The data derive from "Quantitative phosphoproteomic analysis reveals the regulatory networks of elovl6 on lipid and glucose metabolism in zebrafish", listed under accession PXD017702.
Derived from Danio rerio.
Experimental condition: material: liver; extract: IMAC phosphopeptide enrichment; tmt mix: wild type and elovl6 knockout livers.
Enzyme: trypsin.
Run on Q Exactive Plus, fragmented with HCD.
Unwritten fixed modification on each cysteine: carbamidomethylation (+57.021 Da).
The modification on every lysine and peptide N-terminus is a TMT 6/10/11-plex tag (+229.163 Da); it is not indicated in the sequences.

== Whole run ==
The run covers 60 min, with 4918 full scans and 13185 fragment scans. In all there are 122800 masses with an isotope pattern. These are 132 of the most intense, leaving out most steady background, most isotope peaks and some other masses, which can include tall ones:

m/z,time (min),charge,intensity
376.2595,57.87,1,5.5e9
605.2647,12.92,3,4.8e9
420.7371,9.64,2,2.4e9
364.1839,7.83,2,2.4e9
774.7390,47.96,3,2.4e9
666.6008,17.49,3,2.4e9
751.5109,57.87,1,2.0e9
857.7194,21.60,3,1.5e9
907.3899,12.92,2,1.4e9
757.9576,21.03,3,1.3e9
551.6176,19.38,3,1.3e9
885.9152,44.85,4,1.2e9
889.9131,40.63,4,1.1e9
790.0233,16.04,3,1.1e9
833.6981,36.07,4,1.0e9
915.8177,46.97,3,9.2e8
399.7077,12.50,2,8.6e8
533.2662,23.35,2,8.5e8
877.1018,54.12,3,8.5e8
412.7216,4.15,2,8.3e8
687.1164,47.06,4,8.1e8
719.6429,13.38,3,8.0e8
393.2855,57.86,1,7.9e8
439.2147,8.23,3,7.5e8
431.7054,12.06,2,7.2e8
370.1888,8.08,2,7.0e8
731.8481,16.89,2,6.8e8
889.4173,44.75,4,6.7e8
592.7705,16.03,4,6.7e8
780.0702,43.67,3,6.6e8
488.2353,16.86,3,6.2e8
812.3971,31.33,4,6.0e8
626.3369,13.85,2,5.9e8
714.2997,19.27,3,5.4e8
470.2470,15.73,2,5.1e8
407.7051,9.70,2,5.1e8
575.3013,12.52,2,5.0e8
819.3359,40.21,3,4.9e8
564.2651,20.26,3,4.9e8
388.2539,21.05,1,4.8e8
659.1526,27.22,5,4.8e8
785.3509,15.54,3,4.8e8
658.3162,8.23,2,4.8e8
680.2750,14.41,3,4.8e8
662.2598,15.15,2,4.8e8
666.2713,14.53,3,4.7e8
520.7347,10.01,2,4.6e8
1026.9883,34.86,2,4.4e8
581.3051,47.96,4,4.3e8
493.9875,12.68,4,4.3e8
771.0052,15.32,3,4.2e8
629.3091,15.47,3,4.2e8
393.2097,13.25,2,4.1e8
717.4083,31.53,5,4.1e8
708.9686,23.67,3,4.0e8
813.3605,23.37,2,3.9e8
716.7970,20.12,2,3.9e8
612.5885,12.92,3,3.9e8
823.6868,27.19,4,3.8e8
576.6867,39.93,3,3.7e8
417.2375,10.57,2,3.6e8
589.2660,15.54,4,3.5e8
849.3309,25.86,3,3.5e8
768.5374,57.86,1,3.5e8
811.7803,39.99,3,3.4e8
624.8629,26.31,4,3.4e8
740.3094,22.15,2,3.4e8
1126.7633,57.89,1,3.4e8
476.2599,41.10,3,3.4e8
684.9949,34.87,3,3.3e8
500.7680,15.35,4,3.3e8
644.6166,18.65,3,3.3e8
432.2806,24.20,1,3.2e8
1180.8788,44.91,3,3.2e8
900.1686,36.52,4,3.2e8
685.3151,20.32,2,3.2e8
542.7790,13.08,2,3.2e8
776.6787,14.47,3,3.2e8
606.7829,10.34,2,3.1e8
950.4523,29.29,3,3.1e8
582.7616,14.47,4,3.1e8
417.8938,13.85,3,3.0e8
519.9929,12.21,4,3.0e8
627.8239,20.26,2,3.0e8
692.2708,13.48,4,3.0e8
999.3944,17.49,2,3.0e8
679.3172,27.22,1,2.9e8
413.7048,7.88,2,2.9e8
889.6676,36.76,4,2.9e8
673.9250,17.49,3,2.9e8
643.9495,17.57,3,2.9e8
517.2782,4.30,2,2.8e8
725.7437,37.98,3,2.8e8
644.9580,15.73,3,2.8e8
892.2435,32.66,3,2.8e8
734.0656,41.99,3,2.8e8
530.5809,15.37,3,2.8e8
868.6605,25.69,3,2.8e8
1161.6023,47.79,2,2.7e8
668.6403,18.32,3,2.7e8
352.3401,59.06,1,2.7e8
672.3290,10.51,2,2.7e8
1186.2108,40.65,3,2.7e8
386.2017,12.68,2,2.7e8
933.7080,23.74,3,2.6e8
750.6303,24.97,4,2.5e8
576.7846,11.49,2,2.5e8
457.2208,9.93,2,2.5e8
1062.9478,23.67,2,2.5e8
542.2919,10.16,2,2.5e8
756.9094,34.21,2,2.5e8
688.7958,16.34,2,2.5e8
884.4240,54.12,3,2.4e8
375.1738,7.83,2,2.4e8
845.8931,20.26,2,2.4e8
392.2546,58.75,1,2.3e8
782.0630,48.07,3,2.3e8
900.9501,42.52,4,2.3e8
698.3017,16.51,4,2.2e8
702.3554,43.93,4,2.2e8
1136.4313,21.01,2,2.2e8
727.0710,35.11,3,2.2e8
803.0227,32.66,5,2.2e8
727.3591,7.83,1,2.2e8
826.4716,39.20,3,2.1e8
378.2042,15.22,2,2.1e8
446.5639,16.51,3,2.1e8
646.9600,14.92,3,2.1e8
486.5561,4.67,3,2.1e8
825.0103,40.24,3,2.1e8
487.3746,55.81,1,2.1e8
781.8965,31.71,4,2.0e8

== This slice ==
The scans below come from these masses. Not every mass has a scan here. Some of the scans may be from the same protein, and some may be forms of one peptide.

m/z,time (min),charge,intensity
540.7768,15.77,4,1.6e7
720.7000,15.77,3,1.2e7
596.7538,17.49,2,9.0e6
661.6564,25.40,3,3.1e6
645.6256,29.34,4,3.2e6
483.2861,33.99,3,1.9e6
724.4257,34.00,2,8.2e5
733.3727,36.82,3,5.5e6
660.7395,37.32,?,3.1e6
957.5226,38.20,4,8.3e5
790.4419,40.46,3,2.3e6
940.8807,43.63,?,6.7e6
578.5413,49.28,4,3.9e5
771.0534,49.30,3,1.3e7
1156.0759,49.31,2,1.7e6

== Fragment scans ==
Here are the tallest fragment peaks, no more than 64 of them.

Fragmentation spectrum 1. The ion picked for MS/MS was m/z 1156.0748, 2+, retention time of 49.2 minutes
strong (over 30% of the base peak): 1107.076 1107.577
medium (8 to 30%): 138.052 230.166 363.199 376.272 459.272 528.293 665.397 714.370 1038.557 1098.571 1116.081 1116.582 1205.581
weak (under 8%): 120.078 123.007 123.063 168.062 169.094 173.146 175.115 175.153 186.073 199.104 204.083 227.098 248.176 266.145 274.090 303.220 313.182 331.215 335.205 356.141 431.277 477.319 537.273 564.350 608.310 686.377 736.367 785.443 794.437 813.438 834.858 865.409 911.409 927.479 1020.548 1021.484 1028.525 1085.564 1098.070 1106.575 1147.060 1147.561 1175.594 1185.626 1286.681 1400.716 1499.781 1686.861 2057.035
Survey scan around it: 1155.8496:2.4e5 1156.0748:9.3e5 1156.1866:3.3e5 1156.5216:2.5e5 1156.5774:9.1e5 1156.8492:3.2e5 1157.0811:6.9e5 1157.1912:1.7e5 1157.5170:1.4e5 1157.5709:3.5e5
Annotated peaks: 376.272 -> y1+ +K, 477.319 -> y2+ +T, 564.350 -> y3+ +S, 665.397 -> y4+ +T, 794.437 -> y5+ +E, 1038.557 -> y7+ +PF, 1185.626 -> y8+ +F, 1286.681 -> y9+ +T, 1400.716 -> y10+ +N, 1499.781 -> y11+ +V, 331.215 -> b1+ +T, 459.272 -> b2+ +Q, 911.409 -> b5+ +S(ph)WV, 1020.548 -> y7-H2O+, 528.293 -> b3-H3PO4+, 714.370 -> b4-H3PO4+, 813.438 -> b5-H3PO4+, 927.479 -> b6-H3PO4+, 1028.525 -> b7-H3PO4+, 1175.594 -> b8-H3PO4+, 303.220 -> a1+, 431.277 -> a2+, 1107.076 -> precursor-H3PO4++, 1147.060 -> precursor-H2O++, 120.078 -> immonium F, 230.166 -> cleaved tag, 1107.577 -> precursor-H3PO4++ iso1
Candidate sequences:
1. TQS(ph)WVNTFPFETSTK - very strong, 99%

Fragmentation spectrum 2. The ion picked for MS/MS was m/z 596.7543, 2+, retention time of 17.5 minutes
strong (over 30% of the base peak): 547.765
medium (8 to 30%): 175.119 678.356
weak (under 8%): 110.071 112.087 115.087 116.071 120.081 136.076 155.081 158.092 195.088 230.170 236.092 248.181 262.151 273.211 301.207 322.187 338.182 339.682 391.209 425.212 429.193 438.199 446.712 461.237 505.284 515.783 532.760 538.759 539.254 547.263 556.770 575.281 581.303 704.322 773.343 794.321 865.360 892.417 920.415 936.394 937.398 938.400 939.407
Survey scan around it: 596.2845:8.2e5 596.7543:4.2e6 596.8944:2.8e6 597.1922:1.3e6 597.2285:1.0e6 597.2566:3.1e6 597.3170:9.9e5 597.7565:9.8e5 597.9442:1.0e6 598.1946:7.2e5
Annotated peaks: 175.119 -> y1+ +R, 322.187 -> y2+ +F, 301.207 -> b1+ +A, 461.237 -> b2+ +C, 575.281 -> b3+ +N, 704.322 -> b4+ +E, 158.092 -> y1-NH3+, 391.209 -> y3-H3PO4+, 794.321 -> y6-H3PO4+, 773.343 -> b5-H3PO4+, 920.415 -> b6-H3PO4+, 273.211 -> a1+, 547.765 -> precursor-H3PO4++, 112.087 -> immonium R-NH3, 120.081 -> immonium F, 230.170 -> cleaved tag
Candidate sequences:
1. ACNES(ph)FR - very strong, 99%

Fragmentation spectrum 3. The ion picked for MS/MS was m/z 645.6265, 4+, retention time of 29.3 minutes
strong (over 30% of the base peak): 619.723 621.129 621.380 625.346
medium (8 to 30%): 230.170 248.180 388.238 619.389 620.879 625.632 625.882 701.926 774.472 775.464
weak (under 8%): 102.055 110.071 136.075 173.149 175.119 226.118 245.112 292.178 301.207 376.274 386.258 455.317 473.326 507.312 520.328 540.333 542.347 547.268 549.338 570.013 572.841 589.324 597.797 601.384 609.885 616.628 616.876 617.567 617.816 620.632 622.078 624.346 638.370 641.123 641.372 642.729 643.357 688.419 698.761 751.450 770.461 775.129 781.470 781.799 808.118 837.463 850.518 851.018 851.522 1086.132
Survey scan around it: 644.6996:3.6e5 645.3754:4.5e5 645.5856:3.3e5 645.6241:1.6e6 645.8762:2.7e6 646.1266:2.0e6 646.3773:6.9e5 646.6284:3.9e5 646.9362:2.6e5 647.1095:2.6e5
Annotated peaks: 376.274 -> y1+ +K, 507.312 -> y2+ +M, 774.472 -> y5+ +PGL, 609.885 -> y7++ +SK, 701.926 -> y9++ +PS, 619.723 -> y11+++ +PK, 301.207 -> b1+ +A, 388.238 -> b2+ +S, 589.324 -> b7++, 625.346 -> b5-H3PO4+, 540.333 -> b7-H3PO4++, 621.129 -> precursor-H3PO4++++, 641.123 -> precursor-H2O++++, 641.372 -> precursor-NH3++++, 455.317 -> PK internal, 542.347 -> KPS internal, 230.170 -> cleaved tag, 621.380 -> precursor-H3PO4++++ iso1
Candidate sequences:
1. ASPAS(ph)PKPSSKPGLMK - very strong, 98%

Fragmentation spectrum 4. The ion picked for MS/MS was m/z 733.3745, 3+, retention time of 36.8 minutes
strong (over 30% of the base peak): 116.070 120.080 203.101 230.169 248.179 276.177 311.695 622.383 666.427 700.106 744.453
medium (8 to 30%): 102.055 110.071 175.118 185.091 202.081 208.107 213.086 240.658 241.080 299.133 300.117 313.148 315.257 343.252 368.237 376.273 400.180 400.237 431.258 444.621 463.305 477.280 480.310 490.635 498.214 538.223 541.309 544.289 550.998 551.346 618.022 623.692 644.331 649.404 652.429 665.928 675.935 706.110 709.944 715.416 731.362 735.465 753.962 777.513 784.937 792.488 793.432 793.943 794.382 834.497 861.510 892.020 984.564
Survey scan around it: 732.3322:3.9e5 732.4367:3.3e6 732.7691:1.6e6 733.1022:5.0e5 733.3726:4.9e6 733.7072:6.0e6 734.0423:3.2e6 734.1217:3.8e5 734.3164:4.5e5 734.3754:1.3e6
Annotated peaks: 116.070 -> y1+ +P, 203.101 -> y2+ +S, 343.252 -> b1+ +I, 480.310 -> b2+ +H, 240.658 -> b2++, 551.346 -> b3+ +A, 276.177 -> b3++, 622.383 -> b4+ +A, 311.695 -> b4++, 735.465 -> b5+ +L, 368.237 -> b5++, 792.488 -> b6+ +G, 715.416 -> b9++ +S(ph)LK, 185.091 -> y2-H2O+, 299.133 -> y3-H2O+, 300.117 -> y3-NH3+, 400.180 -> y4-H2O+, 498.214 -> y5-NH3+, 861.510 -> b7-H3PO4+, 431.258 -> b7-H3PO4++, 666.427 -> b9-H3PO4++, 709.944 -> b10-H3PO4++, 315.257 -> a1+, 202.081 -> NS internal, 313.148 -> PTN internal, 110.071 -> immonium H, 230.169 -> cleaved tag
Candidate sequences:
1. IHAALGS(ph)LKSS(ph)PTNSP - strong, 90%

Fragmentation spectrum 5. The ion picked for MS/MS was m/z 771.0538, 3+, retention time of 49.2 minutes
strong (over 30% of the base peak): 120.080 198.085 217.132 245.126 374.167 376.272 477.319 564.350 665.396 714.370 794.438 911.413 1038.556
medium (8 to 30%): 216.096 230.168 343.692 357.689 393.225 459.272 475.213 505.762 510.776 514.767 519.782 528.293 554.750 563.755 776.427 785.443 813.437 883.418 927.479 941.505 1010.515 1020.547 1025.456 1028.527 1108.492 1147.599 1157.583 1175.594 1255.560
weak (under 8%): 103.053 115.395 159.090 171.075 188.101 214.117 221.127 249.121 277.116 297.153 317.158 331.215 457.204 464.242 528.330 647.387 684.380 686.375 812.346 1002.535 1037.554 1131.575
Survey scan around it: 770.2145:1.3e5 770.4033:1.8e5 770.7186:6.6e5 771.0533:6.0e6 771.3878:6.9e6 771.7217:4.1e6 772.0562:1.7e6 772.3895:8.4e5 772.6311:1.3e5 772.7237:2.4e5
Same neutral mass as scan 1, in a different charge state and at about the same time. The peaks in common include scan 1's b2+, b5+, y1+, y2+, y3+, y4+, y5+ and y7+.
Annotated peaks: 376.272 -> y1+ +K, 477.319 -> y2+ +T, 564.350 -> y3+ +S, 665.396 -> y4+ +T, 794.438 -> y5+ +E, 941.505 -> y6+ +F, 1038.556 -> y7+ +P, 519.782 -> y7++, 331.215 -> b1+ +T, 459.272 -> b2+ +Q, 812.346 -> b4+ +S(ph)W, 911.413 -> b5+ +V, 1025.456 -> b6+ +N, 647.387 -> y4-H2O+, 776.427 -> y5-H2O+, 1020.547 -> y7-H2O+, 510.776 -> y7-H2O++, 528.293 -> b3-H3PO4+, 714.370 -> b4-H3PO4+, 813.437 -> b5-H3PO4+, 927.479 -> b6-H3PO4+, 1028.527 -> b7-H3PO4+, 1108.492 -> b7-H2O+, 1175.594 -> b8-H3PO4+, 1255.560 -> b8-H2O+, 883.418 -> a5+, 188.101 -> NT-CO internal, 198.085 -> NT-H2O internal, 214.117 -> VN internal, 216.096 -> NT internal, 217.132 -> FP-CO internal, 221.127 -> TF-CO internal, 245.126 -> FP internal, 249.121 -> TF internal, 277.116 -> FE internal, 374.167 -> PFE internal, 475.213 -> PFET internal, 120.080 -> immonium F, 159.090 -> immonium W, 230.168 -> cleaved tag
Candidate sequences:
1. TQS(ph)WVNTFPFETSTK - very strong, 99%

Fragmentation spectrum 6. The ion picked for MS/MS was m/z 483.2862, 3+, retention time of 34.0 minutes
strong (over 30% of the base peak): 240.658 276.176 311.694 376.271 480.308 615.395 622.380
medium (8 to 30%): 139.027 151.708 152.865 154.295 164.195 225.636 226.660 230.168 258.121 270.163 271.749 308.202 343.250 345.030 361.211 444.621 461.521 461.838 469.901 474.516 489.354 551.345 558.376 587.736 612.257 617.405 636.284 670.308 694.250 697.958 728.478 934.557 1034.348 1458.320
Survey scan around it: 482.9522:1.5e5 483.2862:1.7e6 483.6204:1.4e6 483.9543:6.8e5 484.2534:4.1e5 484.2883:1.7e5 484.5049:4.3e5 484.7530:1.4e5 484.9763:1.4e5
Relative to scan 4, the neutral mass is about 750.26 Da lighter. The peaks in common include that scan's b1+, b2+, b2++, b3+, b3++, b4+ and b4++.
Annotated peaks: 376.271 -> y1+ +K, 489.354 -> y2+ +L, 343.250 -> b1+ +I, 480.308 -> b2+ +H, 240.658 -> b2++, 551.345 -> b3+ +A, 276.176 -> b3++, 622.380 -> b4+ +A, 311.694 -> b4++, 558.376 -> y3-H3PO4+, 615.395 -> y4-H3PO4+, 308.202 -> y4-H3PO4++, 728.478 -> y5-H3PO4+, 230.168 -> cleaved tag
Candidate sequences:
1. IHAALGS(ph)LK - very strong, 99%

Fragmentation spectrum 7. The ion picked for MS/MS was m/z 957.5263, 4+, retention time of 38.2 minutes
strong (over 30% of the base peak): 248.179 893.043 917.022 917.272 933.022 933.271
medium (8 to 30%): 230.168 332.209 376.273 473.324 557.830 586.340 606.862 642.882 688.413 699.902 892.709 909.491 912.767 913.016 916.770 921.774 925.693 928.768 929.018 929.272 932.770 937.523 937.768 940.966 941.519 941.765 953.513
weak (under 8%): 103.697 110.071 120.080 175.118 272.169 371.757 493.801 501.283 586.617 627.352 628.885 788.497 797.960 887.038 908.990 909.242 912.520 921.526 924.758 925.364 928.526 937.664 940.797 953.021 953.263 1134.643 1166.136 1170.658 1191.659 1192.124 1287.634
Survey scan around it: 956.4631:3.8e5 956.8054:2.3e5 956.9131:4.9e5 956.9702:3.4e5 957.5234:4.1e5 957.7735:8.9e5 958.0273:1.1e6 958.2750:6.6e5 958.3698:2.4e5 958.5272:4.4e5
Annotated peaks: 376.273 -> y1+ +K, 473.324 -> y2+ +P, 371.757 -> y4++ +LR, 606.862 -> y8++, 788.497 -> b3+ +SKN, 493.801 -> b5++ +PT, 557.830 -> b6++ +Q, 586.340 -> b7++ +G, 642.882 -> b8++ +I, 699.902 -> b9++ +N, 797.960 -> b11++ +PV, 1166.136 -> y16-H3PO4++, 933.022 -> precursor-H3PO4++++, 941.519 -> precursor-CH4SO++++, 953.021 -> precursor-H2O++++, 953.263 -> precursor-NH3++++, 120.080 -> immonium F, 230.168 -> cleaved tag, 933.271 -> precursor-H3PO4++++ iso1, 941.765 -> precursor-CH4SO++++ iso1, 953.513 -> precursor-NH3++++ iso1
Candidate sequences:
1. SKNPTQGINPVFSKS(ph)M(ox)DNLNELRPK - weak, 45%
2. SKNPTQGINPVFS(ph)KSM(ox)DNLNELRPK - weak, 45%
The fragments leave the site open.

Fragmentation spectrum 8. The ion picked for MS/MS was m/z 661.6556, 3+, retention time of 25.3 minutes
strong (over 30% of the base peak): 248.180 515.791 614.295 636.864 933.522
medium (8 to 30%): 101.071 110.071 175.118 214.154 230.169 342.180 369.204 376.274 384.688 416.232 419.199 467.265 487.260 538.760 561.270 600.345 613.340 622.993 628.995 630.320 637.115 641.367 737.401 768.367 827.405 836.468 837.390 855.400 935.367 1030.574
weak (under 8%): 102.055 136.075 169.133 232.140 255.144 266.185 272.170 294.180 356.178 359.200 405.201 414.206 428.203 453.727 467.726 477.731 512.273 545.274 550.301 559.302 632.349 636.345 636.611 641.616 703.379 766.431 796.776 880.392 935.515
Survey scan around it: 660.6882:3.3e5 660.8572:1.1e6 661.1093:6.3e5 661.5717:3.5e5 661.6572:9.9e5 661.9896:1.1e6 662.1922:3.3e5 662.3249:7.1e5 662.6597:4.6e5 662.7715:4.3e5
Annotated peaks: 175.118 -> y1+ +R, 272.170 -> y2+ +P, 359.200 -> y3+ +S, 487.260 -> y4+ +Q, 600.345 -> y5+ +L, 737.401 -> y6+ +H, 369.204 -> y6++, 836.468 -> y7+ +V, 933.522 -> y8+ +P, 467.265 -> y8++, 1030.574 -> y9+ +P, 515.791 -> y9++, 559.302 -> y10++ +S, 636.345 -> y12++ +PG, 416.232 -> b2+ +GE, 545.274 -> b3+ +E, 255.144 -> y2-NH3+, 550.301 -> y10-H2O++, 614.295 -> b4-H3PO4+, 768.367 -> b6-H3PO4+, 855.400 -> b7-H3PO4+, 935.367 -> b7-H2O+, 628.995 -> precursor-H3PO4+++, 294.180 -> PPV internal, 101.071 -> immonium Q, 102.055 -> immonium E, 110.071 -> immonium H, 230.169 -> cleaved tag
Candidate sequences:
1. GEES(ph)PGSPPVHLQSPR - very strong, 99%

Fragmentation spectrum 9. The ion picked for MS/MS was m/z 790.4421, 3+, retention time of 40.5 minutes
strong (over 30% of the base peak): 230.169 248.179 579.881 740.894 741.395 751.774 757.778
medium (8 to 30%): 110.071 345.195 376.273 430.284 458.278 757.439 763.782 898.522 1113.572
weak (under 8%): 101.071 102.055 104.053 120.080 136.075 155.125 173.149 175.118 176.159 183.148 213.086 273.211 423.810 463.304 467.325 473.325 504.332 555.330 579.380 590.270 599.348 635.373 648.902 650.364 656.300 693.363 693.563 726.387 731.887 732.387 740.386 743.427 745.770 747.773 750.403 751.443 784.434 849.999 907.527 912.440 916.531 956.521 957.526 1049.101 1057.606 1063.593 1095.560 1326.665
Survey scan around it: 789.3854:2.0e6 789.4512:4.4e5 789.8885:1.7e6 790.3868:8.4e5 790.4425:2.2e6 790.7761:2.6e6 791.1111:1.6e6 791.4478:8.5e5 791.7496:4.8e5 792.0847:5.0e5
Annotated peaks: 376.273 -> y1+ +K, 423.810 -> y3++ +LK, 467.325 -> y4++ +S, 579.881 -> y6++ +PQ, 956.521 -> y13++, 345.195 -> b1+ +D, 458.278 -> b2+ +L, 555.330 -> b3+ +P, 957.526 -> b7+, 907.527 -> y13-H3PO4++, 1113.572 -> b9-H3PO4+, 430.284 -> a2+, 757.778 -> precursor-H3PO4+++, 784.434 -> precursor-H2O+++, 101.071 -> immonium Q, 120.080 -> immonium F, 230.169 -> cleaved tag
Candidate sequences:
1. DLPPFGTSS(ph)PQSLKK - moderate, 80%
2. DLPPFGTS(ph)SPQSLKK - very weak, 15%
The fragments leave the site open.

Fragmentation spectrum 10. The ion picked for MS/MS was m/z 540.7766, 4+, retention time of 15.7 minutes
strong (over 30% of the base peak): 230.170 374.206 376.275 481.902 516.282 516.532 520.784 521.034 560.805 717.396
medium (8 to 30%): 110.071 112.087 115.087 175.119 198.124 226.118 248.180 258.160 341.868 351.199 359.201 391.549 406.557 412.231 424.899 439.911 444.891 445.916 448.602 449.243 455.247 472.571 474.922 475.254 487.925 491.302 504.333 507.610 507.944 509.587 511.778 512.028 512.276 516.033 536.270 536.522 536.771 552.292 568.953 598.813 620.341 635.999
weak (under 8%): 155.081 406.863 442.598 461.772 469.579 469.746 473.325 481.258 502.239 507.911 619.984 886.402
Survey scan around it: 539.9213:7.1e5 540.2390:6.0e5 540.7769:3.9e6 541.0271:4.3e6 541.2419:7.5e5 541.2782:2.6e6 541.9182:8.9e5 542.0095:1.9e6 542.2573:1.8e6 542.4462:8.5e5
Annotated peaks: 376.275 -> y1+ +K, 491.302 -> y2+ +D, 620.341 -> y3+ +E, 717.396 -> y4+ +P, 359.201 -> y4++, 258.160 -> b2++ +ER, 461.772 -> b6++, 351.199 -> b7+++ +E, 406.863 -> b8+++ +S(ph), 481.902 -> b10+++ +PQ, 560.805 -> b8-H3PO4++, 516.282 -> precursor-H3PO4++++, 536.270 -> precursor-H2O++++, 536.522 -> precursor-NH3++++, 112.087 -> immonium R-NH3, 230.170 -> cleaved tag, 516.532 -> precursor-H3PO4++++ iso1, 536.771 -> precursor-NH3++++ iso1
Candidate sequences:
1. ERPPGRES(ph)PQPEDK - very strong, 99%

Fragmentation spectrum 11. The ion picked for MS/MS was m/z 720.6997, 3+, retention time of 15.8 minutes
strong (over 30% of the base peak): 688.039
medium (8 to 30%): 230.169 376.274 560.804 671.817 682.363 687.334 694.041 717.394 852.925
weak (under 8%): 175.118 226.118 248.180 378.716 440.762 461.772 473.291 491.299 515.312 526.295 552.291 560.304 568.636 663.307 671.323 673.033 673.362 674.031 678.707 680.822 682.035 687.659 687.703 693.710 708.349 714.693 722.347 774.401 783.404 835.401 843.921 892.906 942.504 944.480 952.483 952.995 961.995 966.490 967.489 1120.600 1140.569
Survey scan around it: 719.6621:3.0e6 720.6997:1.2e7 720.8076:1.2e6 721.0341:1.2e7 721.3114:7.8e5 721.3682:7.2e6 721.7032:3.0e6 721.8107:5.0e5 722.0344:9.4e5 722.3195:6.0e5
Same neutral mass as scan 10, in a different charge state and at about the same time. The peaks in common include scan 10's b6++, y1+, y2+ and y4+.
Annotated peaks: 376.274 -> y1+ +K, 491.299 -> y2+ +D, 717.394 -> y4+ +PE, 942.504 -> y6+ +PQ, 515.312 -> b2+ +ER, 461.772 -> b6++, 526.295 -> b7++ +E, 722.347 -> b10++ +S(ph)PQ, 835.401 -> b12++ +PE, 892.906 -> b13++ +D, 473.291 -> y2-H2O+, 1140.569 -> y8-H3PO4+, 774.401 -> y12-H3PO4++, 1120.600 -> b8-H3PO4+, 560.804 -> b8-H3PO4++, 673.362 -> b10-H3PO4++, 843.921 -> b13-H3PO4++, 688.039 -> precursor-H3PO4+++, 714.693 -> precursor-H2O+++, 226.118 -> PQ internal, 230.169 -> cleaved tag
Candidate sequences:
1. ERPPGRES(ph)PQPEDK - very strong, 99%

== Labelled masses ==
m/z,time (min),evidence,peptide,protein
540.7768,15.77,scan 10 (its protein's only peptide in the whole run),ERPPGRES(ph)PQPEDK,myzap (rests on one peptide)
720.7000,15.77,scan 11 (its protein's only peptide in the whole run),ERPPGRES(ph)PQPEDK,myzap (rests on one peptide)
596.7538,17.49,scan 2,ACNES(ph)FR,pard3aa
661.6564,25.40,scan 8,GEES(ph)PGSPPVHLQSPR,pard3aa
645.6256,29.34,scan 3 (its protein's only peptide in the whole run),ASPAS(ph)PKPSSKPGLMK,hip1rb (rests on one peptide)
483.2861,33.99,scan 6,IHAALGS(ph)LK,ttc39b
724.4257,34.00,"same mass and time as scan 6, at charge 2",IHAALGS(ph)LK,ttc39b
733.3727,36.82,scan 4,IHAALGS(ph)LKSS(ph)PTNSP,ttc39b
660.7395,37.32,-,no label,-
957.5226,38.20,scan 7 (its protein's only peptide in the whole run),SKNPTQGINPVFSKS(ph)M(ox)DNLNELRPK (site uncertain),trim25 (rests on one peptide)
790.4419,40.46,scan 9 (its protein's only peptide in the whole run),DLPPFGTSS(ph)PQSLKK (site uncertain),rapgef2b (rests on one peptide)
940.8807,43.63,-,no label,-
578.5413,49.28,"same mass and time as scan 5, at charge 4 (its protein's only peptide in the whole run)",TQS(ph)WVNTFPFETSTK,hsd3b7 (rests on one peptide)
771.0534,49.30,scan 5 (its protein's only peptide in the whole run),TQS(ph)WVNTFPFETSTK,hsd3b7 (rests on one peptide)
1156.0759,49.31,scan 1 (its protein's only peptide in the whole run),TQS(ph)WVNTFPFETSTK,hsd3b7 (rests on one peptide)

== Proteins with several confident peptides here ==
- Scans 2 and 8: 2 peptides of Partitioning defective 3 homolog isoform X1 (pard3aa, A0AC58ITA6). These scans cover residues 663-678 and 889-895 of its 1337 residues.
- Scans 4 and 6: 2 peptides of Tetratricopeptide repeat protein 39B (ttc39b, A0AC58IMX3). These scans cover residues 569-584 of its 584 residues.